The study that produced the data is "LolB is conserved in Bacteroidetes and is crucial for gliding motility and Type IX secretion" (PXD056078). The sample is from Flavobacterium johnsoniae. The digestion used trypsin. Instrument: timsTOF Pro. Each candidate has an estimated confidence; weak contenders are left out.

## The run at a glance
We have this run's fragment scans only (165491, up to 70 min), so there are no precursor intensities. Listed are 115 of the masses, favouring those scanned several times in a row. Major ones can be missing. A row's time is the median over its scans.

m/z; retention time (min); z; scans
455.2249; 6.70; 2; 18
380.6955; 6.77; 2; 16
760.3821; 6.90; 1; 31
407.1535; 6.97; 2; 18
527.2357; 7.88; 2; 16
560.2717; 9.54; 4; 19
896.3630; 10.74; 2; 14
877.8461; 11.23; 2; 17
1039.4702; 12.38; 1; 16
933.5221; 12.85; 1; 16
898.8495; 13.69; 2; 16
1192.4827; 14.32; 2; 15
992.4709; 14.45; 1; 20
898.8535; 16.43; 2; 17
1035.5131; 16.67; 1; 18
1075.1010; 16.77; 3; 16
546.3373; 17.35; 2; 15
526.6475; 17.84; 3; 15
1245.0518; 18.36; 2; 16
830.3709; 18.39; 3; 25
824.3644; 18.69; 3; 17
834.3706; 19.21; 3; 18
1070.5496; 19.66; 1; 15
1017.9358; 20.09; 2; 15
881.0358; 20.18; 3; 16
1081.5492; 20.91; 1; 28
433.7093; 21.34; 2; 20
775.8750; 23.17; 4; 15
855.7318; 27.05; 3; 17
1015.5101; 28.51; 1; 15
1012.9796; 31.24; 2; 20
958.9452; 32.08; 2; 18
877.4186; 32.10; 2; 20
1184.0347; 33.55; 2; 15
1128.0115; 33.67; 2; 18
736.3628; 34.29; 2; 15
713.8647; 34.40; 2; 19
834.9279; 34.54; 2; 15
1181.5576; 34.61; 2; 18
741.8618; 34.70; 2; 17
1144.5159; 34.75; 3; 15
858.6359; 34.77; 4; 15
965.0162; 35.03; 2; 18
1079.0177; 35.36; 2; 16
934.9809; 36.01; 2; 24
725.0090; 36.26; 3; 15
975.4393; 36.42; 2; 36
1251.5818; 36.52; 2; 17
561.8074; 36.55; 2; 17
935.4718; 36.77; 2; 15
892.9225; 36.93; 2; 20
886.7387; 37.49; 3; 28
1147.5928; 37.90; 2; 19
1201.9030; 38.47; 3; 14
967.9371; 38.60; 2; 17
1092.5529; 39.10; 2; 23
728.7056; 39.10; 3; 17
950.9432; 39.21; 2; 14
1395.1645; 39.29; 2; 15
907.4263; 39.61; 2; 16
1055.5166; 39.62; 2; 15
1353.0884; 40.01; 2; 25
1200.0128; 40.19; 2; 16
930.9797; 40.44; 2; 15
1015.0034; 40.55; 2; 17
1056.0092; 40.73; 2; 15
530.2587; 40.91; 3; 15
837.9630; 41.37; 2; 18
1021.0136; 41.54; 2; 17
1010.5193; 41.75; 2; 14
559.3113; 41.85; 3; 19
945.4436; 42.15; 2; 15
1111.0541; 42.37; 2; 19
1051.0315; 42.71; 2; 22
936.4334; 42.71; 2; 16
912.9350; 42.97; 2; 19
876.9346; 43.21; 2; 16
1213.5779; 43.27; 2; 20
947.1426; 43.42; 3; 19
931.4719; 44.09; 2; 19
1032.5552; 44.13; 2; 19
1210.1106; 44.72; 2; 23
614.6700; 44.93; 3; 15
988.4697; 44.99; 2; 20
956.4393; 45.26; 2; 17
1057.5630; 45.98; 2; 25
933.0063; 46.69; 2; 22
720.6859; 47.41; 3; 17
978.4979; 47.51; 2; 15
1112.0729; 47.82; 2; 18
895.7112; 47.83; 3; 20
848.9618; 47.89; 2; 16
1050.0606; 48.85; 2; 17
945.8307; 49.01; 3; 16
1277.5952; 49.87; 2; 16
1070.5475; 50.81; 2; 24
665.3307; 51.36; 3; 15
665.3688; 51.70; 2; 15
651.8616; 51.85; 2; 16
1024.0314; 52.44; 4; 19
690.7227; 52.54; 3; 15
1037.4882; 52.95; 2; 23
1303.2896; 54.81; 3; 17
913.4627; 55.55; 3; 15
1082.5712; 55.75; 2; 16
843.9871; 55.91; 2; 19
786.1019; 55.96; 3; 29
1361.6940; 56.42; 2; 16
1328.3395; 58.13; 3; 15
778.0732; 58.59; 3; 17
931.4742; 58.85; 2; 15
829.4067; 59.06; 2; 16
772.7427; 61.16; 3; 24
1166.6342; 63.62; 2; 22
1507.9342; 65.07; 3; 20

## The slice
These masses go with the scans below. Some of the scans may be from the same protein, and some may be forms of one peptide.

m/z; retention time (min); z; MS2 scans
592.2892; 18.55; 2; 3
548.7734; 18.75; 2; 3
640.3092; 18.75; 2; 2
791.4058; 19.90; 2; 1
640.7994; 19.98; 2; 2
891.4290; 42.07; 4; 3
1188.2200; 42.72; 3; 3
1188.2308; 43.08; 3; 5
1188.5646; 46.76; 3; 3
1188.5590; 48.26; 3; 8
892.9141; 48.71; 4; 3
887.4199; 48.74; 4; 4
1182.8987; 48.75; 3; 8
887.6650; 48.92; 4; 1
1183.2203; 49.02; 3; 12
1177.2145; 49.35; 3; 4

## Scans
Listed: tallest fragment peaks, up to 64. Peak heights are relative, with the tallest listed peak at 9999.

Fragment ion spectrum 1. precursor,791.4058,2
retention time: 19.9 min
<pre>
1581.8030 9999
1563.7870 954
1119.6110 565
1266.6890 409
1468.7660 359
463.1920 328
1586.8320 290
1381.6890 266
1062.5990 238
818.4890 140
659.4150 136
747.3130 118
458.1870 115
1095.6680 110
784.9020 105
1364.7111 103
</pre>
Ions assigned: {"659.4150": "y6", "1062.5990": "y11", "1119.6110": "y12 +G", "1266.6890": "y13 +F", "463.1920": "b4", "747.3130": "b8-H2O", "1581.8030": "p"}
Ranking: {"NSNFGGSTSAISRGVK": "90%"}
From: SusC-like TonB-dependent receptor (Fjoh_0403, A5FMY7)

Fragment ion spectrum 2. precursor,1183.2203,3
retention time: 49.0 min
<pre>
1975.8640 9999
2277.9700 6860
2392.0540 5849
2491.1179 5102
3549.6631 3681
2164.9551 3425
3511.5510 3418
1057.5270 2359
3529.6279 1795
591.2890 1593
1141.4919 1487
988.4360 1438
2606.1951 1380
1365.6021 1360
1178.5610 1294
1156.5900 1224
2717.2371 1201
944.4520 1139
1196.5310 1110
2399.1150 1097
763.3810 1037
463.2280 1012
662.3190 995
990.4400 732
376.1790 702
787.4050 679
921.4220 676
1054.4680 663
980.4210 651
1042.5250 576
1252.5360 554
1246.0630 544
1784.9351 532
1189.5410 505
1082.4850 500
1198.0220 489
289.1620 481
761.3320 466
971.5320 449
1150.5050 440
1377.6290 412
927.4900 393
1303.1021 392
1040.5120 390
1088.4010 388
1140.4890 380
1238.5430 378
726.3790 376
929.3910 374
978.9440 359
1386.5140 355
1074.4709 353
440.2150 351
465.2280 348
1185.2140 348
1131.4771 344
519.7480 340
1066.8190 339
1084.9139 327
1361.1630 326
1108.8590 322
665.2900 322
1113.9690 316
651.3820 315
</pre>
Ions assigned: {"289.1620": "y3 +GGR", "463.2280": "y5 +SS", "591.2890": "y6 +Q", "662.3190": "y7 +A", "763.3810": "y8 +T", "921.4220": "y10 +GT", "1150.5050": "y12 +ND", "1365.6021": "y14 +NT", "1975.8640": "y20", "988.4360": "y20²⁺", "1082.4850": "y22²⁺ +GM", "2392.0540": "y24 +ID", "1196.5310": "y24²⁺", "2491.1179": "y25 +V", "1246.0630": "y25²⁺", "2717.2371": "y27 +LI", "944.4520": "b9", "1057.5270": "b10 +I", "1156.5900": "b11 +V", "1131.4771": "y23-NH3²⁺", "440.2150": "b5-NH3", "1040.5120": "b10-NH3"}
Ranking: {"AIGQSNEMLIVIDGMPINN(+0.98)GNNTNDGTTAQSSGGR": "65%", "AIGQSNEMLIVIDGMPINNGN(+0.98)NTNDGTTAQSSGGR": "15%", "AIGQSNEMLIVIDGMPIN(+0.98)NGNNTNDGTTAQSSGGR": "10%"}
From: SusC-like TonB-dependent receptor (Fjoh_0403, A5FMY7)

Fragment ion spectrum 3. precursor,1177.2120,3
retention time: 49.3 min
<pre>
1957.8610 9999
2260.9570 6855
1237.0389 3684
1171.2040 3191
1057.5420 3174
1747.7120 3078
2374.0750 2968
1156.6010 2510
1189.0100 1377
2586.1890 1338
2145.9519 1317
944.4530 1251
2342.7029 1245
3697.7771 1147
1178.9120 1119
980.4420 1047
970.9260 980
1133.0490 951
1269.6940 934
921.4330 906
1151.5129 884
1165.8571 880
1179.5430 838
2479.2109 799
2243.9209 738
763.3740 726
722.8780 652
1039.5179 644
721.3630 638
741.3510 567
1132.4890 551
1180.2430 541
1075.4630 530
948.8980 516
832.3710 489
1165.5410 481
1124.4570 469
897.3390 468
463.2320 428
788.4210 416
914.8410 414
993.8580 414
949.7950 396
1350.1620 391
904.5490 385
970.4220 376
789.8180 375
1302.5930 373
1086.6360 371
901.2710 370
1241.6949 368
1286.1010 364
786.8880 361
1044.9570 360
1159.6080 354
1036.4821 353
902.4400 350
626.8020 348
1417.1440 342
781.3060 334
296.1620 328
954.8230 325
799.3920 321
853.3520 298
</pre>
Ions assigned: {"463.2320": "y5", "763.3740": "y8 +TAQ", "921.4330": "y10 +GT", "1036.4821": "y11 +D", "1747.7120": "y18", "1957.8610": "y20 +PI", "1044.9570": "y21²⁺ +M", "2145.9519": "y22 +G", "2260.9570": "y23 +D", "2374.0750": "y24 +I", "1237.0389": "y25²⁺ +V", "2586.1890": "y26 +I", "1350.1620": "y27²⁺ +L", "944.4530": "b9", "1057.5420": "b10 +I", "1156.6010": "b11 +V", "1269.6940": "b12 +I", "1132.4890": "y12-H2O", "970.4220": "y20-H2O²⁺", "970.9260": "y20-NH3²⁺", "2243.9209": "y23-NH3", "1039.5179": "b10-H2O", "1241.6949": "a12", "1171.2040": "p-H2O³⁺"}
Ranking: {"AIGQSNEMLIVIDGMPIN(-17.03)NGNNTNDGTTAQSSGGR": "10%", "AIGQSNEMLIVIDGMPINN(-17.03)GNNTNDGTTAQSSGGR": "10%", "AIGQSNEMLIVIDGMPINNGN(-17.03)NTNDGTTAQSSGGR": "10%", "AIGQSNEMLIVIDGMPINNGNN(-17.03)TNDGTTAQSSGGR": "10%"}
From: SusC-like TonB-dependent receptor (Fjoh_0403, A5FMY7), if the peptide is right

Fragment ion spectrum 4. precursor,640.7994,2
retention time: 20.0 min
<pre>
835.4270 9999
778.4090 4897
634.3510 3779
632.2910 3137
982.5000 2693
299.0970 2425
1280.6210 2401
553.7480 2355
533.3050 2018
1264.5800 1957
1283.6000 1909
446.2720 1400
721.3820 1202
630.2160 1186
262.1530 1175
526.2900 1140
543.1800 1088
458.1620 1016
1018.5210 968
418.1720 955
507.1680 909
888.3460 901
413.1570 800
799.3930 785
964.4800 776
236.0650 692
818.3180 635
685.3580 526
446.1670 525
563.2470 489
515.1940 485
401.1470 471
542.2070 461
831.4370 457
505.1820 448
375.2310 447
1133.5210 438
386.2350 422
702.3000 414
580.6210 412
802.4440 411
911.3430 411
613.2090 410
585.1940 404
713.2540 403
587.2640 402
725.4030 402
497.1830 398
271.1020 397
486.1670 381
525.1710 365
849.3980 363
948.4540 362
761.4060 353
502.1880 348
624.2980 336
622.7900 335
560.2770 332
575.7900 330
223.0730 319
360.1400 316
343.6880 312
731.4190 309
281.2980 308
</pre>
Ions assigned: {"262.1530": "y2 +SR", "375.2310": "y3 +I", "446.2720": "y4 +A", "533.3050": "y5 +S", "634.3510": "y6 +T", "721.3820": "y7 +S", "778.4090": "y8 +G", "835.4270": "y9 +G", "982.5000": "y10 +F", "299.0970": "b3 +N(-17.03)SN", "446.1670": "b4 +F", "964.4800": "y10-H2O", "486.1670": "b5-NH3", "542.2070": "b6-H2O", "543.1800": "b6-NH3", "630.2160": "b7-NH3", "888.3460": "b10-H2O", "271.1020": "a3", "418.1720": "a4", "632.2910": "p-NH3²⁺"}
Ranking: {"N(-17.03)SNFGGSTSAISR": "35%", "NSN(-17.03)FGGSTSAISR": "35%"}
From: SusC-like TonB-dependent receptor (Fjoh_0403, A5FMY7), if the peptide is right

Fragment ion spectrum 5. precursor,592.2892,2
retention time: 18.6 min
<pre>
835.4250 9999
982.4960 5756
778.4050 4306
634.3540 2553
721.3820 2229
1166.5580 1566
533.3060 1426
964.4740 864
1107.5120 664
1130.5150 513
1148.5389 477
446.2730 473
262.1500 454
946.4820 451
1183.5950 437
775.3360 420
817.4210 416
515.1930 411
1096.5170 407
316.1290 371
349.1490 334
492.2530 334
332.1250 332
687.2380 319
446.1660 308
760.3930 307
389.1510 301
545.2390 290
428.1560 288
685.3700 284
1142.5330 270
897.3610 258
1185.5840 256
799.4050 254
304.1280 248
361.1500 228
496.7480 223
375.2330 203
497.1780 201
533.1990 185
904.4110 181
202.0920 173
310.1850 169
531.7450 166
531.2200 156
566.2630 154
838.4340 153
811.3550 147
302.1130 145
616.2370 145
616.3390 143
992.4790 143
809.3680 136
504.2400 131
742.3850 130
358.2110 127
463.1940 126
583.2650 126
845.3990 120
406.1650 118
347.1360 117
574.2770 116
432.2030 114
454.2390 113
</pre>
Ions assigned: {"262.1500": "y2 +SR", "375.2330": "y3 +I", "446.2730": "y4 +A", "533.3060": "y5 +S", "634.3540": "y6 +T", "721.3820": "y7 +S", "778.4050": "y8 +G", "835.4250": "y9 +G", "982.4960": "y10 +F", "1096.5170": "y11 +N", "349.1490": "b3 +SNF", "406.1650": "b4 +G", "463.1940": "b5 +G", "358.2110": "y3-NH3", "616.3390": "y6-H2O", "760.3930": "y8-H2O", "817.4210": "y9-H2O", "964.4740": "y10-H2O", "332.1250": "b3-NH3", "389.1510": "b4-NH3", "446.1660": "b5-NH3", "533.1990": "b6-NH3", "904.4110": "b10-H2O"}
Ranking: {"SNFGGSTSAISR": "99%"}
From: SusC-like TonB-dependent receptor (Fjoh_0403, A5FMY7)

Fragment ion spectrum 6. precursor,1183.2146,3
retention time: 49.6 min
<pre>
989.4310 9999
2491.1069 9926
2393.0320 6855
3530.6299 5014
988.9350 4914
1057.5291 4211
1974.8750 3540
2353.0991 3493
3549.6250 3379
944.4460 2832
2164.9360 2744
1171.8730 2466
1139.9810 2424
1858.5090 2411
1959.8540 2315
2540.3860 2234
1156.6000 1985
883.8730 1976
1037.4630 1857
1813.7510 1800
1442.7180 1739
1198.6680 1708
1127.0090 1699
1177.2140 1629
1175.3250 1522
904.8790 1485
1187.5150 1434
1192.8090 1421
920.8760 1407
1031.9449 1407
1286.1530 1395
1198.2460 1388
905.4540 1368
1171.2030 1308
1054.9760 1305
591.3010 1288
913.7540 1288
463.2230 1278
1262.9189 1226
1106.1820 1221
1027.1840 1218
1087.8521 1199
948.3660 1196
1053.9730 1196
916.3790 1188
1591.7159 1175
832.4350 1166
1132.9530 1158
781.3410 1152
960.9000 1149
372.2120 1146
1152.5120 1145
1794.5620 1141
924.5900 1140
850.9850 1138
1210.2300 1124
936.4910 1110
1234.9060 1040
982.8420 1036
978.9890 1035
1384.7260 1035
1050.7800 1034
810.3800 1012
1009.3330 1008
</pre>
Ions assigned: {"463.2230": "y5", "1037.4630": "y11", "1053.9730": "y21²⁺", "1139.9810": "y23²⁺ +DG", "2491.1069": "y25 +VI", "944.4460": "b9", "1057.5291": "b10 +I", "1156.6000": "b11 +V", "1384.7260": "b13 +ID", "1187.5150": "y24-H2O²⁺", "1177.2140": "p-H2O³⁺"}
Ranking: {"AIGQSNEMLIVIDGMPINNGNNTNDGTTAQ(+0.98)SSGGR": "30%", "AIGQSNEMLIVIDGMPINN(+0.98)GNNTNDGTTAQSSGGR": "15%"}
From: SusC-like TonB-dependent receptor (Fjoh_0403, A5FMY7), if the peptide is right

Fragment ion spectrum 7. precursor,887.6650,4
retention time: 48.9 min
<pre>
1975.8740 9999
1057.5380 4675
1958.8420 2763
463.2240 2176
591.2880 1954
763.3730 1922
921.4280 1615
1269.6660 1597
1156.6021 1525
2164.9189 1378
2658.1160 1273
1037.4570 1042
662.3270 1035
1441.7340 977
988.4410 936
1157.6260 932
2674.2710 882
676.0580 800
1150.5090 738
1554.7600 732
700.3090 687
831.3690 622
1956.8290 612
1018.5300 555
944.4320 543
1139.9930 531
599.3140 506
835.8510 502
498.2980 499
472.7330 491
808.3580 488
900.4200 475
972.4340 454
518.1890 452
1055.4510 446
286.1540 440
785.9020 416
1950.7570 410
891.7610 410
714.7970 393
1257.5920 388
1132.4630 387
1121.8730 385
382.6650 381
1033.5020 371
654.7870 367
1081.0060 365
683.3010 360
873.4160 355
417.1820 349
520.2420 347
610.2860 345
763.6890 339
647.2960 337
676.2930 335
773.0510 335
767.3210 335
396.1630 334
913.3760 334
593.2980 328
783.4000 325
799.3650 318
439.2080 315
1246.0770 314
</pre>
Ions assigned: {"463.2240": "y5", "591.2880": "y6 +Q", "662.3270": "y7 +A", "763.3730": "y8 +T", "921.4280": "y10 +GT", "1150.5090": "y12 +ND", "683.3010": "y14²⁺ +NT", "1975.8740": "y20", "988.4410": "y20²⁺", "1139.9930": "y23²⁺ +DGM", "1246.0770": "y25²⁺ +VI", "831.3690": "b8", "944.4320": "b9 +L", "1057.5380": "b10 +I", "1156.6021": "b11 +V", "1269.6660": "b12 +I", "1441.7340": "b14 +DG", "1958.8420": "y20-NH3", "1554.7600": "b15-H2O", "417.1820": "internal-IDGM"}
Ranking: {"AIGQSNEMLIVIDGMPINN(+0.98)GNNTNDGTTAQSSGGR": "35%", "AIGQSNEMLIVIDGMPINNGNN(+0.98)TNDGTTAQSSGGR": "30%", "AIGQSNEMLIVIDGMPIN(+0.98)NGNNTNDGTTAQSSGGR": "5%", "AIGQSNEMLIVIDGMPINNGN(+0.98)NTNDGTTAQSSGGR": "5%"}
From: SusC-like TonB-dependent receptor (Fjoh_0403, A5FMY7), if the peptide is right

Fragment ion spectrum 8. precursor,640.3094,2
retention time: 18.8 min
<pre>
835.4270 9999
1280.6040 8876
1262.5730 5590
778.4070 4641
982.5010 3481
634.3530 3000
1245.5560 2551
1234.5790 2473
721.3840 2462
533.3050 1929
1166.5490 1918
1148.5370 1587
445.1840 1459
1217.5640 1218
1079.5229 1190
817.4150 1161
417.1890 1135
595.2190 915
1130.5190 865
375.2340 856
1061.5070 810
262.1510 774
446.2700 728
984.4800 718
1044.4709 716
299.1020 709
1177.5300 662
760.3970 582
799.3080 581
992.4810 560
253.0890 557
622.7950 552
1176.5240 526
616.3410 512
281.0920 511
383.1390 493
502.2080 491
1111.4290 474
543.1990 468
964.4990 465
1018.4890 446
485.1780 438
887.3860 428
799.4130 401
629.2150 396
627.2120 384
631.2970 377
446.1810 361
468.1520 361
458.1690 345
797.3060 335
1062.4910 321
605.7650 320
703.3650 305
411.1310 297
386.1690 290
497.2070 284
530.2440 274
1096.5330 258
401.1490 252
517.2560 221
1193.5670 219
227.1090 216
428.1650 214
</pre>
Compared with scan 5, this peptide measures about 96.04 Da heavier. The peaks in common include scan 5's y4, y5, y6, y7, y8, y9, y10 and y11. Moved by the same mass: scan 5's b3 to 445.1840 (b4 here), b4 to 502.2080 (b5 here).
Ions assigned: {"262.1510": "y2 +SR", "375.2340": "y3 +I", "446.2700": "y4 +A", "533.3050": "y5 +S", "634.3530": "y6 +T", "721.3840": "y7 +S", "778.4070": "y8 +G", "835.4270": "y9 +G", "982.5010": "y10 +F", "1096.5330": "y11 +N", "445.1840": "b4", "502.2080": "b5 +G", "616.3410": "y6-H2O", "760.3970": "y8-H2O", "817.4150": "y9-H2O", "1148.5370": "y12-NH3", "281.0920": "b3-NH3", "485.1780": "b5-NH3", "417.1890": "a4", "631.2970": "p-H2O²⁺"}
Ranking: {"NS(-18.01)NFGGSTSAISR": "85%"}
From: SusC-like TonB-dependent receptor (Fjoh_0403, A5FMY7)

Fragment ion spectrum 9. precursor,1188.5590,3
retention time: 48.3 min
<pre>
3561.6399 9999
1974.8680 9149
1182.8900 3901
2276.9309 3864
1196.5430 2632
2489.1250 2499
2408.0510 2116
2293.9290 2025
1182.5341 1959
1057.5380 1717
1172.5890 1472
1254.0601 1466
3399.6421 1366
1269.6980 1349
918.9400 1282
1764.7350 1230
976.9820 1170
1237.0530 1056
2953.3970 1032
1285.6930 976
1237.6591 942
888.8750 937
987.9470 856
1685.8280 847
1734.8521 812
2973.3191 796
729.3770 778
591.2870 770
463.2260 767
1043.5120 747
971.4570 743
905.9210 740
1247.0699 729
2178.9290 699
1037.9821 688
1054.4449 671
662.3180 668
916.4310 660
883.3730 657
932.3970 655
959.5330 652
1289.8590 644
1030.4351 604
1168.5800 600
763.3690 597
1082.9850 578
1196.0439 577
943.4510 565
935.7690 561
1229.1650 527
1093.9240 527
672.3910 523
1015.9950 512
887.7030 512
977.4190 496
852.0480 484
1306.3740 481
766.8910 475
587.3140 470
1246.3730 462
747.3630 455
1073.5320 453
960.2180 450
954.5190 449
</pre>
Ions assigned: {"463.2260": "y5", "591.2870": "y6 +Q", "662.3180": "y7 +A", "763.3690": "y8 +T", "1764.7350": "y18", "1974.8680": "y20 +PI", "987.9470": "y20²⁺", "1196.0439": "y24²⁺", "1073.5320": "b10", "1172.5890": "b11 +V", "1285.6930": "b12 +I", "1685.8280": "b16", "1237.0530": "y25-NH3²⁺", "1182.5341": "p-NH3³⁺", "1196.5430": "y24²⁺ 13C"}
Ranking: {"AIGQSNEM(+15.99)LIVIDGMPINNGNNTNDGTTAQSSGGR at M+1": "90%"}
From: SusC-like TonB-dependent receptor (Fjoh_0403, A5FMY7)

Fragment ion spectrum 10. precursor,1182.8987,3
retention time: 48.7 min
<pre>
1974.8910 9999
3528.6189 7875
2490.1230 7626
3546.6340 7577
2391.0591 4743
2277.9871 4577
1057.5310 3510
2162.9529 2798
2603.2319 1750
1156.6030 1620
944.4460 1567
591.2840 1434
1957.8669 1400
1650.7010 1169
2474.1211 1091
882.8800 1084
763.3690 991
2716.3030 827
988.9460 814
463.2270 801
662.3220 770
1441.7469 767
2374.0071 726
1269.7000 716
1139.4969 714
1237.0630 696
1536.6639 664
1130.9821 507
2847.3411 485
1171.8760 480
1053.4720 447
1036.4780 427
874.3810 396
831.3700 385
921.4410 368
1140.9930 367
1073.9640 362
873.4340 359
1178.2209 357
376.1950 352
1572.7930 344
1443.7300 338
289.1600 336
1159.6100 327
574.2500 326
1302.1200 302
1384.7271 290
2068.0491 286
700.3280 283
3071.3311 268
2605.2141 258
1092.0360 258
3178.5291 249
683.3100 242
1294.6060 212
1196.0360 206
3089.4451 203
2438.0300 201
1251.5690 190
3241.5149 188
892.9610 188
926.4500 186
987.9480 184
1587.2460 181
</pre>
Ions assigned: {"289.1600": "y3 +GGR", "376.1950": "y4 +S", "463.2270": "y5 +S", "591.2840": "y6 +Q", "662.3220": "y7 +A", "763.3690": "y8 +T", "921.4410": "y10 +GT", "1036.4780": "y11 +D", "1251.5690": "y13 +TN", "683.3100": "y14²⁺ +N", "1536.6639": "y16 +GN", "1650.7010": "y17 +N", "882.8800": "y18²⁺ +N", "1974.8910": "y20 +PI", "987.9480": "y20²⁺", "1053.4720": "y21²⁺ +M", "2162.9529": "y22 +G", "2277.9871": "y23 +D", "1139.4969": "y23²⁺", "2391.0591": "y24 +I", "1196.0360": "y24²⁺", "2490.1230": "y25 +V", "2603.2319": "y26 +I", "1302.1200": "y26²⁺", "2716.3030": "y27 +L", "2847.3411": "y28 +M", "700.3280": "b7", "831.3700": "b8 +M", "944.4460": "b9 +L", "1057.5310": "b10 +I", "1156.6030": "b11 +V", "1269.7000": "b12 +I", "1384.7271": "b13 +D", "1441.7469": "b14 +G", "1572.7930": "b15 +M", "2068.0491": "b20", "574.2500": "y6-NH3", "874.3810": "y18-NH3²⁺", "1957.8669": "y20-NH3", "1130.9821": "y23-NH3²⁺", "2374.0071": "y24-NH3", "1237.0630": "y25-NH3²⁺", "926.4500": "b9-H2O", "3241.5149": "b32-NH3"}
Ranking: {"AIGQSNEMLIVIDGMPINNGNNTNDGTTAQSSGGR": "99%"}
From: SusC-like TonB-dependent receptor (Fjoh_0403, A5FMY7)

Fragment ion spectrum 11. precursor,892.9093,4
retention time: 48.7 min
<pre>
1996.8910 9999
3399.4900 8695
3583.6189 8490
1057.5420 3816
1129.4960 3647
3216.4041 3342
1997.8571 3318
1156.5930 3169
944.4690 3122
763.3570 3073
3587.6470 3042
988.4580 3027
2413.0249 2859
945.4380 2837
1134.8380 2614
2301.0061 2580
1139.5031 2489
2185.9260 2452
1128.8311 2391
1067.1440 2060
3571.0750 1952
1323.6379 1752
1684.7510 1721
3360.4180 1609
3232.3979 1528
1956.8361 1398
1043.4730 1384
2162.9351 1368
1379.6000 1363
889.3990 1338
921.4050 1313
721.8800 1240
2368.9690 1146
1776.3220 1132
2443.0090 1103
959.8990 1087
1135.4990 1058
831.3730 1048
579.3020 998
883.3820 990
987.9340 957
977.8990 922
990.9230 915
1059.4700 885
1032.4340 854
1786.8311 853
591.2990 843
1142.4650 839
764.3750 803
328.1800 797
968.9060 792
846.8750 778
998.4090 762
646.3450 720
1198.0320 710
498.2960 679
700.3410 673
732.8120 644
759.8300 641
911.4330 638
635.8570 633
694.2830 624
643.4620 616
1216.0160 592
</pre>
Ions assigned: none made
Ranking: none found

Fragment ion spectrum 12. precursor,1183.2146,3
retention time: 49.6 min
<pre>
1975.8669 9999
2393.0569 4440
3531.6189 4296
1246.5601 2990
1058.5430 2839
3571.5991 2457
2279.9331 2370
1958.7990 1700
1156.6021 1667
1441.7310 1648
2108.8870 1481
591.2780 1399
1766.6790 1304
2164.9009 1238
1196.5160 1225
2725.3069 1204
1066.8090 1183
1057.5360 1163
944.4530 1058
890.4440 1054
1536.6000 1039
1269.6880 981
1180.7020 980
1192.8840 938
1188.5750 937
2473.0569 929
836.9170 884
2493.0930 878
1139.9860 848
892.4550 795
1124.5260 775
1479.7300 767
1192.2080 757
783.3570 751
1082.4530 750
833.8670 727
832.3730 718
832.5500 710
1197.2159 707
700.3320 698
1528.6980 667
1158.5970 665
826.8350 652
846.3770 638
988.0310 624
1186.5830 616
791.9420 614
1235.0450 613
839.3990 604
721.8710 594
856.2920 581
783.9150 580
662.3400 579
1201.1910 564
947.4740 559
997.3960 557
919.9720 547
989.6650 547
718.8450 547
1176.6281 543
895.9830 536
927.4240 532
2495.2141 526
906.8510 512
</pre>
Against scan 10, the neutral mass is about 0.95 Da heavier. Shared peaks include that scan's b7, b9, b10, b11, b12, b14 and y6. Shifted by that mass, divided by the ion's charge: scan 10's y20 to 1975.8669, y23²⁺ to 1139.9860, y24²⁺ to 1196.5160.
Ions assigned: {"591.2780": "y6", "1975.8669": "y20", "1082.4530": "y22²⁺ +GM", "1139.9860": "y23²⁺ +D", "1196.5160": "y24²⁺ +I", "700.3320": "b7", "944.4530": "b9 +ML", "1057.5360": "b10 +I", "1156.6021": "b11 +V", "1269.6880": "b12 +I", "1441.7310": "b14 +DG", "2473.0569": "y25-H2O", "927.4240": "b9-NH3"}
Ranking: {"AIGQSNEMLIVIDGMPINN(+0.98)GNNTNDGTTAQSSGGR": "50%", "AIGQSNEMLIVIDGMPINNGNN(+0.98)TNDGTTAQSSGGR": "10%", "AIGQSNEMLIVIDGMPINNGN(+0.98)NTNDGTTAQSSGGR": "10%", "AIGQSNEMLIVIDGMPIN(+0.98)NGNNTNDGTTAQSSGGR": "10%"}
From: SusC-like TonB-dependent receptor (Fjoh_0403, A5FMY7), if the peptide is right

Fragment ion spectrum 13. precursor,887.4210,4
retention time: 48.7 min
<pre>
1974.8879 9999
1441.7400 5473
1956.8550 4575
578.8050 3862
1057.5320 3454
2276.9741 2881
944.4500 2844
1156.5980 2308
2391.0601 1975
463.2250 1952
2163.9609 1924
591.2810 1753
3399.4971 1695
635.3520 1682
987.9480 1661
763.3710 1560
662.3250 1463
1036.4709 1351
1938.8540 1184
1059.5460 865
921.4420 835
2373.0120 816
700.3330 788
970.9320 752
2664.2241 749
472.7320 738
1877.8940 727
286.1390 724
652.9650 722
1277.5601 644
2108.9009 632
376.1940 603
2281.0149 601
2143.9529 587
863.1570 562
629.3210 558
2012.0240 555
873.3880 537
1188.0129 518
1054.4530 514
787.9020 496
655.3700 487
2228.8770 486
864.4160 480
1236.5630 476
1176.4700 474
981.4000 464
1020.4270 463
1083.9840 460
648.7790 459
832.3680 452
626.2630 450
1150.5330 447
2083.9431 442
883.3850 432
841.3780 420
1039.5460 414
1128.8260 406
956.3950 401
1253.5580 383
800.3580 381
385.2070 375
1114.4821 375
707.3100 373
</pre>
Same neutral mass as scan 10, at another charge and at about the same time. The peaks in common include that scan's y6, y7, y8, y10, y11, y20, y20²⁺ and y24.
Ions assigned: {"376.1940": "y4", "463.2250": "y5 +S", "591.2810": "y6 +Q", "662.3250": "y7 +A", "763.3710": "y8 +T", "864.4160": "y9 +T", "921.4420": "y10 +G", "1036.4709": "y11 +D", "1974.8879": "y20", "987.9480": "y20²⁺", "2391.0601": "y24", "700.3330": "b7", "944.4500": "b9 +ML", "1057.5320": "b10 +I", "1156.5980": "b11 +V", "1441.7400": "b14 +IDG", "1956.8550": "y20-H2O", "1236.5630": "y25-H2O²⁺", "286.1390": "internal-IDG", "385.2070": "internal-VIDG"}
Ranking: {"AIGQSNEMLIVIDGMPINNGNNTNDGTTAQSSGGR": "90%"}
From: SusC-like TonB-dependent receptor (Fjoh_0403, A5FMY7)

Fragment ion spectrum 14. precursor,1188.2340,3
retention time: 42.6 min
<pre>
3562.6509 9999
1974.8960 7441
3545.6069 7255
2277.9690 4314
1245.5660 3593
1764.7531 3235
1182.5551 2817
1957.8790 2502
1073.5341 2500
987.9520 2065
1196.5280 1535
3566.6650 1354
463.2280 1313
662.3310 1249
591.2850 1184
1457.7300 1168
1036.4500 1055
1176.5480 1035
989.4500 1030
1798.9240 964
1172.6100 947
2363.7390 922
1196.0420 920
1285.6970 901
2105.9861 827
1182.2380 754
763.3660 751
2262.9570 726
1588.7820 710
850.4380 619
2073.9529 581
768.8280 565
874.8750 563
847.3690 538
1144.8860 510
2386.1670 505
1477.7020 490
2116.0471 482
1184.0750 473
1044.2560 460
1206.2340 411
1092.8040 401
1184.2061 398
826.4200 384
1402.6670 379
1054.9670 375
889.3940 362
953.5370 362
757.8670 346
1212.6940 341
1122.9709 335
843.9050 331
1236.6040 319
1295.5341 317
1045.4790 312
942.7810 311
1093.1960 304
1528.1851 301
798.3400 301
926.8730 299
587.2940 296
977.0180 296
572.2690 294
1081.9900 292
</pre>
Against scan 10, the neutral mass is about 16.01 Da heavier. The peaks in common include scan 10's y5, y6, y7, y8, y20, y20²⁺, y23 and y24²⁺. Shifted by that mass: that scan's b8 to 847.3690, b10 to 1073.5341, b11 to 1172.6100, b12 to 1285.6970, b14 to 1457.7300.
Ions assigned: {"463.2280": "y5", "591.2850": "y6 +Q", "662.3310": "y7 +A", "763.3660": "y8 +T", "1036.4500": "y11 +DGT", "768.8280": "y16²⁺", "1764.7531": "y18 +NN", "1974.8960": "y20 +PI", "987.9520": "y20²⁺", "1081.9900": "y22²⁺ +GM", "2277.9690": "y23 +D", "1196.0420": "y24²⁺ +I", "1245.5660": "y25²⁺ +V", "847.3690": "b8", "1073.5341": "b10 +LI", "1172.6100": "b11 +V", "1285.6970": "b12 +I", "1457.7300": "b14 +DG", "1588.7820": "b15 +M", "1798.9240": "b17 +PI", "1957.8790": "y20-NH3", "1182.2380": "p-H2O³⁺", "1182.5551": "p-NH3³⁺", "3562.6509": "p"}
Ranking: {"AIGQSNEM(+15.99)LIVIDGMPINNGNNTNDGTTAQSSGGR": "90%"}
From: SusC-like TonB-dependent receptor (Fjoh_0403, A5FMY7)

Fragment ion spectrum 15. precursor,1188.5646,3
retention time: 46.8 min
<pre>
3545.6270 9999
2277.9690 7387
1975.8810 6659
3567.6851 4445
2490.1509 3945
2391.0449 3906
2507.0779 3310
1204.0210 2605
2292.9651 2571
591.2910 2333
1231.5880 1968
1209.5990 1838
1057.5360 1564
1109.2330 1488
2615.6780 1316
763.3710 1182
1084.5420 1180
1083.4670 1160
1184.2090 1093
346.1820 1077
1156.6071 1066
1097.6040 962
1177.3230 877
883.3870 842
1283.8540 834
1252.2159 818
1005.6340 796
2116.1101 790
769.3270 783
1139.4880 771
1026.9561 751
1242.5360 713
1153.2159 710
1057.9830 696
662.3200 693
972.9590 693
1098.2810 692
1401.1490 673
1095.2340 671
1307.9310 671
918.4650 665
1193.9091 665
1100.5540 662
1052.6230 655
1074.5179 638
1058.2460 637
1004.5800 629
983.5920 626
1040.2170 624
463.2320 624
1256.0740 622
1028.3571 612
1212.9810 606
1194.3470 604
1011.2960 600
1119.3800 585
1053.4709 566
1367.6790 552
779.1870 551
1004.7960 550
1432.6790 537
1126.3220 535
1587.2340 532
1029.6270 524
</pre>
Ions assigned: {"463.2320": "y5", "591.2910": "y6 +Q", "662.3200": "y7 +A", "763.3710": "y8 +T", "883.3870": "y18²⁺", "1975.8810": "y20 +PI", "2507.0779": "y25", "1432.6790": "y28²⁺ +MLI", "1057.5360": "b10", "1156.6071": "b11 +V", "2277.9690": "y23-NH3", "1139.4880": "y23-NH3²⁺", "2391.0449": "y24-NH3", "1367.6790": "b13-NH3"}
Ranking: {"AIGQSNEMLIVIDGM(+15.99)PINN(+0.98)GNNTNDGTTAQSSGGR": "30%", "AIGQSNEMLIVIDGM(+15.99)PINNGNNTN(+0.98)DGTTAQSSGGR": "15%", "AIGQSNEMLIVIDGM(+15.99)PINNGNN(+0.98)TNDGTTAQSSGGR": "15%", "AIGQSNEMLIVIDGM(+15.99)PINNGN(+0.98)NTNDGTTAQSSGGR": "15%"}
From: SusC-like TonB-dependent receptor (Fjoh_0403, A5FMY7), if the peptide is right

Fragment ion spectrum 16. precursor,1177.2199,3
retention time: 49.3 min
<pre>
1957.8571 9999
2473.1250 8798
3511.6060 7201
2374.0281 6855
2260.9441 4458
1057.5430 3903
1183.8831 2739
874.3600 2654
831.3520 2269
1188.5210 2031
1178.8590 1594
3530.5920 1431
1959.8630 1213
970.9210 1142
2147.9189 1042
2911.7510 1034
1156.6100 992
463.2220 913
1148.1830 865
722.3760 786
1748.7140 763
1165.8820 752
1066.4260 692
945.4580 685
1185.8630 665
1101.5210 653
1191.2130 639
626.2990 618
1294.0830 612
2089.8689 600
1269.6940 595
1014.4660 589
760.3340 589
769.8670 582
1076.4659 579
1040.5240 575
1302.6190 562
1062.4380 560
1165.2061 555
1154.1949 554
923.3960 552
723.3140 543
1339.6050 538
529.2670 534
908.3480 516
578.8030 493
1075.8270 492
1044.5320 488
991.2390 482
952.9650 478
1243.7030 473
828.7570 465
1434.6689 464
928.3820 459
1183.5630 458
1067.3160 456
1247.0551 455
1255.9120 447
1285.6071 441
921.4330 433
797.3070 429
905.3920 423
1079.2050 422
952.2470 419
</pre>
Ions assigned: {"463.2220": "y5", "921.4330": "y10", "760.3340": "y16²⁺", "874.3600": "y18²⁺ +NN", "1957.8571": "y20 +PI", "2260.9441": "y23 +DGM", "2374.0281": "y24 +I", "2473.1250": "y25 +V", "831.3520": "b8", "1057.5430": "b10 +LI", "1156.6100": "b11 +V", "1269.6940": "b12 +I", "970.9210": "y20-NH3²⁺", "1040.5240": "b10-NH3"}
Ranking: {"AIGQSNEMLIVIDGMPINNGN(-17.03)NTNDGTTAQSSGGR": "10%", "AIGQSNEMLIVIDGMPINNGNN(-17.03)TNDGTTAQSSGGR": "10%", "AIGQSNEMLIVIDGMPINNGNNTN(-17.03)DGTTAQSSGGR": "10%", "AIGQSNEMLIVIDGMPIN(-17.03)NGNNTNDGTTAQSSGGR": "5%"}
From: SusC-like TonB-dependent receptor (Fjoh_0403, A5FMY7), if the peptide is right

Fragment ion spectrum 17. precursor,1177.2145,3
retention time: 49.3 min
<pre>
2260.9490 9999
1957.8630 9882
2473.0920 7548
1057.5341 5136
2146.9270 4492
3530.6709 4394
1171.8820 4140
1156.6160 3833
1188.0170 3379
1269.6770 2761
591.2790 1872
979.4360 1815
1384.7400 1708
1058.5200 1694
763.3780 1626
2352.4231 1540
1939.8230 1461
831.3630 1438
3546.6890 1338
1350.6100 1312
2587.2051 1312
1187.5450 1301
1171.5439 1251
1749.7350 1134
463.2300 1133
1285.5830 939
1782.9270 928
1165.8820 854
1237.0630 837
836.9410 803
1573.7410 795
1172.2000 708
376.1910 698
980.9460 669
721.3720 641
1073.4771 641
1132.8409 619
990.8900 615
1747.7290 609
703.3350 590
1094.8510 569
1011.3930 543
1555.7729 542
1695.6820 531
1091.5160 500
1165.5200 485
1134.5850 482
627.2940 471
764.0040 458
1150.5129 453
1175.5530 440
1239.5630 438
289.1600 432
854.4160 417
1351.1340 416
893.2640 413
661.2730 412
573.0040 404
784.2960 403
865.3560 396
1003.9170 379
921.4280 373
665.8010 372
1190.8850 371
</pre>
Ions assigned: {"289.1600": "y3 +GGR", "376.1910": "y4 +S", "463.2300": "y5 +S", "591.2790": "y6 +Q", "763.3780": "y8 +TA", "921.4280": "y10 +GT", "1150.5129": "y12 +ND", "1747.7290": "y18", "1957.8630": "y20 +PI", "979.4360": "y20²⁺", "1073.4771": "y22²⁺ +GM", "2260.9490": "y23 +D", "2473.0920": "y25 +VI", "1237.0630": "y25²⁺", "831.3630": "b8", "1057.5341": "b10 +LI", "1156.6160": "b11 +V", "1269.6770": "b12 +I", "1384.7400": "b13 +D", "1782.9270": "b17", "865.3560": "y18-H2O²⁺", "1939.8230": "y20-H2O", "1555.7729": "b15-NH3", "1171.5439": "p-NH3³⁺", "1171.8820": "p-NH3³⁺ 13C"}
Ranking: {"AIGQSNEMLIVIDGMPINNGNN(-17.03)TNDGTTAQSSGGR": "10%", "AIGQSNEMLIVIDGMPINNGN(-17.03)NTNDGTTAQSSGGR": "10%", "AIGQSNEMLIVIDGMPIN(-17.03)NGNNTNDGTTAQSSGGR": "10%", "AIGQSNEMLIVIDGMPINN(-17.03)GNNTNDGTTAQSSGGR": "10%"}
From: SusC-like TonB-dependent receptor (Fjoh_0403, A5FMY7), if the peptide is right

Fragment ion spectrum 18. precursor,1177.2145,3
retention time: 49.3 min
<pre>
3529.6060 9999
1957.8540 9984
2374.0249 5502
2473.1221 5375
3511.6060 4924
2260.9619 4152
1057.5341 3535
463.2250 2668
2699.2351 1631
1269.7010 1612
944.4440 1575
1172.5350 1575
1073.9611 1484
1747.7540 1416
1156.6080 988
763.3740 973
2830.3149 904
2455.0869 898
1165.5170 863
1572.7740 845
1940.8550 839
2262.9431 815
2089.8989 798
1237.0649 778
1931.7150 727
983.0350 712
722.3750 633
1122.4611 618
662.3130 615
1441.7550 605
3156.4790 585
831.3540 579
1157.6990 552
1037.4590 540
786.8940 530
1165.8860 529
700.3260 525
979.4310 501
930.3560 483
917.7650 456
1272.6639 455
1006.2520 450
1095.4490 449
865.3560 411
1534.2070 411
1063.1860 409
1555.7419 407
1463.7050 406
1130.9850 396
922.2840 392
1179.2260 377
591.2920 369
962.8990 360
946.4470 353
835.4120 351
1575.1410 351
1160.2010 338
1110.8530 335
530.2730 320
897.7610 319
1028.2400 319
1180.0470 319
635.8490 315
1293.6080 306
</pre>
Ions assigned: {"463.2250": "y5", "591.2920": "y6 +Q", "662.3130": "y7 +A", "763.3740": "y8 +T", "1747.7540": "y18", "1957.8540": "y20 +PI", "979.4310": "y20²⁺", "2260.9619": "y23 +DGM", "1130.9850": "y23²⁺", "2374.0249": "y24 +I", "2473.1221": "y25 +V", "1237.0649": "y25²⁺", "1293.6080": "y26²⁺ +I", "2699.2351": "y27 +L", "2830.3149": "y28 +M", "700.3260": "b7", "831.3540": "b8 +M", "944.4440": "b9 +L", "1057.5341": "b10 +I", "1156.6080": "b11 +V", "1269.7010": "b12 +I", "1441.7550": "b14 +DG", "1572.7740": "b15 +M", "865.3560": "y18-H2O²⁺", "1940.8550": "y20-NH3", "1122.4611": "y23-NH3²⁺", "2455.0869": "y25-H2O", "1555.7419": "b15-NH3"}
Ranking: {"AIGQSNEMLIVIDGMPIN(-17.03)NGNNTNDGTTAQSSGGR": "5%", "AIGQSNEMLIVIDGMPINN(-17.03)GNNTNDGTTAQSSGGR": "5%", "AIGQSNEMLIVIDGMPINNGN(-17.03)NTNDGTTAQSSGGR": "5%", "AIGQSNEMLIVIDGMPINNGNN(-17.03)TNDGTTAQSSGGR": "5%"}
From: SusC-like TonB-dependent receptor (Fjoh_0403, A5FMY7), if the peptide is right

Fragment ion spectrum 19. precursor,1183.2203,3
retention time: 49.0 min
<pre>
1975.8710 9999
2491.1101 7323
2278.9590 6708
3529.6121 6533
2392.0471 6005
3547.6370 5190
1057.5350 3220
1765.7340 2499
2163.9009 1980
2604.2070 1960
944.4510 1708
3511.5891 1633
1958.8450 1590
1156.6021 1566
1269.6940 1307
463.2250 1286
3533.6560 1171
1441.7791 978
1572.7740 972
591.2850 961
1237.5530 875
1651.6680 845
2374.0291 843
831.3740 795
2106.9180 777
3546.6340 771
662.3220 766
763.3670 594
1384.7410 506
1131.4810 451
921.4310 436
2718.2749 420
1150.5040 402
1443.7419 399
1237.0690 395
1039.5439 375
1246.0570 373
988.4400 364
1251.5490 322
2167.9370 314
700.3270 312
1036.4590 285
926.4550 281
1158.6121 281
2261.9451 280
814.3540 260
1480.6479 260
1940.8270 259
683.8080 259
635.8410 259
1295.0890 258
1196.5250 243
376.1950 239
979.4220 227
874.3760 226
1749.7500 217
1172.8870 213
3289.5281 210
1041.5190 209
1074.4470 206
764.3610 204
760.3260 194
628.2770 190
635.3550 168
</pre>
Ions assigned: {"376.1950": "y4", "463.2250": "y5 +S", "591.2850": "y6 +Q", "662.3220": "y7 +A", "763.3670": "y8 +T", "921.4310": "y10 +GT", "1036.4590": "y11 +D", "1150.5040": "y12 +N", "1251.5490": "y13 +T", "1651.6680": "y17", "1765.7340": "y18 +N", "1975.8710": "y20 +PI", "988.4400": "y20²⁺", "2106.9180": "y21 +M", "2278.9590": "y23 +DG", "2392.0471": "y24 +I", "1196.5250": "y24²⁺", "2491.1101": "y25 +V", "1246.0570": "y25²⁺", "2604.2070": "y26 +I", "700.3270": "b7", "831.3740": "b8 +M", "944.4510": "b9 +L", "1057.5350": "b10 +I", "1156.6021": "b11 +V", "1269.6940": "b12 +I", "1572.7740": "b15 +DGM", "760.3260": "y16-NH3²⁺", "874.3760": "y18-H2O²⁺", "1958.8450": "y20-NH3", "979.4220": "y20-H2O²⁺", "2261.9451": "y23-NH3", "1131.4810": "y23-NH3²⁺", "2374.0291": "y24-H2O", "1237.0690": "y25-H2O²⁺", "1237.5530": "y25-NH3²⁺", "3547.6370": "p"}
Ranking: {"AIGQSNEMLIVIDGMPINN(+0.98)GNNTNDGTTAQSSGGR": "45%", "AIGQSNEMLIVIDGMPINNGNN(+0.98)TNDGTTAQSSGGR": "30%", "AIGQSNEMLIVIDGMPINNGN(+0.98)NTNDGTTAQSSGGR": "25%"}
From: SusC-like TonB-dependent receptor (Fjoh_0403, A5FMY7)

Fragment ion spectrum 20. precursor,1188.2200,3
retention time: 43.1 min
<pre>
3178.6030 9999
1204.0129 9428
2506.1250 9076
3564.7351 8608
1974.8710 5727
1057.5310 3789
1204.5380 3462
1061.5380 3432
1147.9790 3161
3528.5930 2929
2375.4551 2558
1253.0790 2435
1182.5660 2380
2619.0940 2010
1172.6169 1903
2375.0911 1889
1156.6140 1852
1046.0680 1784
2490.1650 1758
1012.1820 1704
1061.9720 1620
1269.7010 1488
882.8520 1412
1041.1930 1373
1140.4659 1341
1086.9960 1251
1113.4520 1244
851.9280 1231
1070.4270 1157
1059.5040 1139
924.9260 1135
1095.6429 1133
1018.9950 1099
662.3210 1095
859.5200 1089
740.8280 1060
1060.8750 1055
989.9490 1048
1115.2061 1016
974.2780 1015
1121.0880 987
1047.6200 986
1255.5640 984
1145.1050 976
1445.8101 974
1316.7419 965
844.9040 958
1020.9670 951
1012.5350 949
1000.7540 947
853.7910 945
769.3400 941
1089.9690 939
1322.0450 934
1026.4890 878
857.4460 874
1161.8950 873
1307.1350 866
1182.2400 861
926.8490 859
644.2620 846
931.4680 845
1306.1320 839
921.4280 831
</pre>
Against scan 10, this peptide measures about 15.96 Da heavier. Shared peaks include scan 10's b10, b11, b12, y7, y10 and y20. Shifted by that mass, divided by the ion's charge: scan 10's y24²⁺ to 1204.0129, y25 to 2506.1250.
Ions assigned: {"662.3210": "y7", "921.4280": "y10 +GTT", "1974.8710": "y20", "1089.9690": "y22²⁺ +GM(+15.99)", "1204.0129": "y24²⁺ +ID", "2506.1250": "y25 +V", "1057.5310": "b10", "1156.6140": "b11 +V", "1269.7010": "b12 +I", "1182.2400": "p-H2O³⁺", "1182.5660": "p-NH3³⁺"}
Ranking: {"AIGQSNEMLIVIDGM(+15.99)PINNGNNTNDGTTAQSSGGR": "60%"}
From: SusC-like TonB-dependent receptor (Fjoh_0403, A5FMY7), if the peptide is right

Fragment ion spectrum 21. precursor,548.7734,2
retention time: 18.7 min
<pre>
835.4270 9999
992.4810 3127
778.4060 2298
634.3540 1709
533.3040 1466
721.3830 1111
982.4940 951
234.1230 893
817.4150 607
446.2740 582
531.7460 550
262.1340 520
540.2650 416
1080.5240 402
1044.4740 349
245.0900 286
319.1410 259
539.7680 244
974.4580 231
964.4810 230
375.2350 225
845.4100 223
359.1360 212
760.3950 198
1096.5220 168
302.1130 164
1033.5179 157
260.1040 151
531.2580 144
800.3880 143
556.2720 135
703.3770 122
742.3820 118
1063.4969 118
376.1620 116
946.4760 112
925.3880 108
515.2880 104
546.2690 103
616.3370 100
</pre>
Against scan 5, this peptide measures about 87.03 Da lighter. Shared peaks include scan 5's y3, y4, y5, y6, y7, y8, y9 and y10. Shifted by that mass: that scan's b4 to 319.1410 (b3 here), b5 to 376.1620 (b4 here).
Ions assigned: {"375.2350": "y3 +ISR", "446.2740": "y4 +A", "533.3040": "y5 +S", "634.3540": "y6 +T", "721.3830": "y7 +S", "778.4060": "y8 +G", "835.4270": "y9 +G", "982.4940": "y10 +F", "319.1410": "b3 +NFG", "376.1620": "b4 +G", "616.3370": "y6-H2O", "703.3770": "y7-H2O", "760.3950": "y8-H2O", "817.4150": "y9-H2O", "964.4810": "y10-H2O", "245.0900": "b2-NH3", "302.1130": "b3-NH3", "359.1360": "b4-NH3", "234.1230": "a2", "539.7680": "p-H2O²⁺", "540.2650": "p-NH3²⁺"}
Ranking: {"NFGGSTSAISR": "99%"}
From: SusC-like TonB-dependent receptor (Fjoh_0403, A5FMY7)

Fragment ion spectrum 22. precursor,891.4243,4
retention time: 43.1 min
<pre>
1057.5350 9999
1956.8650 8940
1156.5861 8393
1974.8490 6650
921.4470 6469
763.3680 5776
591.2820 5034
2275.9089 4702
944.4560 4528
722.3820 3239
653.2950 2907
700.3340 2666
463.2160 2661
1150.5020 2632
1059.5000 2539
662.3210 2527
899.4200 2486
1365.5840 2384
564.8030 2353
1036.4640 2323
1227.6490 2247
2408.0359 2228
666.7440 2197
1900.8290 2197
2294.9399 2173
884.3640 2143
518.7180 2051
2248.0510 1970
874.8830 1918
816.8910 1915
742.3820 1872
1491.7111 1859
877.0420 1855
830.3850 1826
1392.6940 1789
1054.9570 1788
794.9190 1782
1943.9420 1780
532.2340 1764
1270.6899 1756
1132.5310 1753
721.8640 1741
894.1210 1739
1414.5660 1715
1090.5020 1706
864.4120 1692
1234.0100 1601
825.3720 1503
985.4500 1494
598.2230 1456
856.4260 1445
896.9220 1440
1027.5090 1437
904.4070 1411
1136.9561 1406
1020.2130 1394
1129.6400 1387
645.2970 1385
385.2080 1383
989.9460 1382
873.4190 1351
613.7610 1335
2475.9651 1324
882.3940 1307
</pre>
Same neutral mass as scan 14, at another charge and at about the same time. A modification may sit on another residue here, which would move the fragments between the two sites. The peaks in common include that scan's y6, y7, y8 and y11.
Ions assigned: {"591.2820": "y6", "662.3210": "y7 +A", "763.3680": "y8 +T", "864.4120": "y9 +T", "921.4470": "y10 +G", "1036.4640": "y11 +D", "1150.5020": "y12 +N", "1365.5840": "y14 +NT", "1974.8490": "y20", "700.3340": "b7", "944.4560": "b9 +ML", "1057.5350": "b10 +I", "1156.5861": "b11 +V", "645.2970": "y7-NH3", "904.4070": "y10-NH3", "1956.8650": "y20-H2O", "385.2080": "internal-VIDG"}
Ranking: {"AIGQSNEMLIVIDGM(+15.99)PINNGNNTNDGTTAQSSGGR": "90%"}
From: SusC-like TonB-dependent receptor (Fjoh_0403, A5FMY7)

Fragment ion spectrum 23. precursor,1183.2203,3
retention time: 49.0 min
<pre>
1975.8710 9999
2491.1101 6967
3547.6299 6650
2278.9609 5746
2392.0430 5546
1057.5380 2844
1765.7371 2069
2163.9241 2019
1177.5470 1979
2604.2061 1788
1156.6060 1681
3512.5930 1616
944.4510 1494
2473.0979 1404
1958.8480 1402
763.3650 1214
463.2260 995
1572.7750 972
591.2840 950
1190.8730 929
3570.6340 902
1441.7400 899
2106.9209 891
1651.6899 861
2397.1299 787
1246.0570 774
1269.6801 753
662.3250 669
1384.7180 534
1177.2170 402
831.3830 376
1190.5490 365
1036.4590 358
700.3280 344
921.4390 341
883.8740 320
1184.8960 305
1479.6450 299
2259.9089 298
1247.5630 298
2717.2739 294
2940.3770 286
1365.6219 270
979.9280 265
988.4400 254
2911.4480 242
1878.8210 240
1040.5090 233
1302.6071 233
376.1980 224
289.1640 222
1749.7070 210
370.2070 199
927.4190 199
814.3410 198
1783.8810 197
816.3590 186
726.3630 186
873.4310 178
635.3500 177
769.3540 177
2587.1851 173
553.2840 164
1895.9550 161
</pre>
Relative to scan 10, the neutral mass is about 0.96 Da heavier. The peaks in common include scan 10's y3, y4, y5, y6, y7, y8, y10 and y11. Moved by the same mass, divided by the ion's charge: scan 10's y17 to 1651.6899, y20 to 1975.8710, y20²⁺ to 988.4400, y22 to 2163.9241, y23 to 2278.9609.
Ions assigned: {"289.1640": "y3 +GGR", "376.1980": "y4 +S", "463.2260": "y5 +S", "591.2840": "y6 +Q", "662.3250": "y7 +A", "763.3650": "y8 +T", "921.4390": "y10 +GT", "1036.4590": "y11 +D", "1479.6450": "y15", "1651.6899": "y17 +N(+0.98)G", "1765.7371": "y18 +N", "1878.8210": "y19 +I", "1975.8710": "y20 +P", "988.4400": "y20²⁺", "2106.9209": "y21 +M", "2163.9241": "y22 +G", "2278.9609": "y23 +D", "2392.0430": "y24 +I", "2491.1101": "y25 +V", "1246.0570": "y25²⁺", "2604.2061": "y26 +I", "1302.6071": "y26²⁺", "2717.2739": "y27 +L", "370.2070": "b4", "700.3280": "b7 +SNE", "944.4510": "b9 +ML", "1057.5380": "b10 +I", "1156.6060": "b11 +V", "1269.6801": "b12 +I", "1384.7180": "b13 +D", "1441.7400": "b14 +G", "1572.7750": "b15 +M", "1958.8480": "y20-NH3", "979.9280": "y20-NH3²⁺", "2473.0979": "y25-H2O", "2587.1851": "y26-NH3", "814.3410": "b8-NH3", "927.4190": "b9-NH3", "1040.5090": "b10-NH3", "1177.2170": "p-H2O³⁺", "1177.5470": "p-NH3³⁺", "3547.6299": "p"}
Ranking: {"AIGQSNEMLIVIDGMPINN(+0.98)GNNTNDGTTAQSSGGR": "95%"}
From: SusC-like TonB-dependent receptor (Fjoh_0403, A5FMY7)

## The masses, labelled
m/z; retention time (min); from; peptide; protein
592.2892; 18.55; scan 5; SNFGGSTSAISR; SusC-like TonB-dependent receptor (A5FMY7)
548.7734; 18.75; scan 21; NFGGSTSAISR; SusC-like TonB-dependent receptor (A5FMY7)
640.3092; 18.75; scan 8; NS(-18.01)NFGGSTSAISR; SusC-like TonB-dependent receptor (A5FMY7)
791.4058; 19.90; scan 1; NSNFGGSTSAISRGVK; SusC-like TonB-dependent receptor (A5FMY7)
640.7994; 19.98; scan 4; N(-17.03)SNFGGSTSAISR (only a guess); SusC-like TonB-dependent receptor (A5FMY7), if the peptide is right
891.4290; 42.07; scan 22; AIGQSNEMLIVIDGM(+15.99)PINNGNNTNDGTTAQSSGGR; SusC-like TonB-dependent receptor (A5FMY7)
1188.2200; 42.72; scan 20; AIGQSNEMLIVIDGM(+15.99)PINNGNNTNDGTTAQSSGGR (uncertain); SusC-like TonB-dependent receptor (A5FMY7), if the peptide is right
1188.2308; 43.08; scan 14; AIGQSNEM(+15.99)LIVIDGMPINNGNNTNDGTTAQSSGGR; SusC-like TonB-dependent receptor (A5FMY7)
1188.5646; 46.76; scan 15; AIGQSNEMLIVIDGM(+15.99)PINN(+0.98)GNNTNDGTTAQSSGGR (only a guess); SusC-like TonB-dependent receptor (A5FMY7), if the peptide is right
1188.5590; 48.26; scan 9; AIGQSNEM(+15.99)LIVIDGMPINNGNNTNDGTTAQSSGGR at M+1; SusC-like TonB-dependent receptor (A5FMY7)
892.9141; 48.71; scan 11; no label; -
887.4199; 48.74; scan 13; AIGQSNEMLIVIDGMPINNGNNTNDGTTAQSSGGR; SusC-like TonB-dependent receptor (A5FMY7)
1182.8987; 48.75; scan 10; AIGQSNEMLIVIDGMPINNGNNTNDGTTAQSSGGR; SusC-like TonB-dependent receptor (A5FMY7)
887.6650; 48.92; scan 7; AIGQSNEMLIVIDGMPINN(+0.98)GNNTNDGTTAQSSGGR (only a guess); SusC-like TonB-dependent receptor (A5FMY7), if the peptide is right
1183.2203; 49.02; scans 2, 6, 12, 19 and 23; AIGQSNEMLIVIDGMPINN(+0.98)GNNTNDGTTAQSSGGR; SusC-like TonB-dependent receptor (A5FMY7)
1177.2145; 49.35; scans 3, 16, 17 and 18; AIGQSNEMLIVIDGMPINNGNN(-17.03)TNDGTTAQSSGGR (only a guess); SusC-like TonB-dependent receptor (A5FMY7), if the peptide is right

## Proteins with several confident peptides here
- Scans 1, 2, 5, 8, 9, 10, 13, 14, 19, 21, 22 and 23: 5 peptides of SusC-like TonB-dependent receptor (Fjoh_0403, A5FMY7). These scans cover residues 156-206 of its 1083 residues. Scans 3, 4, 6, 7, 12, 15, 16, 17, 18 and 20 may belong here too.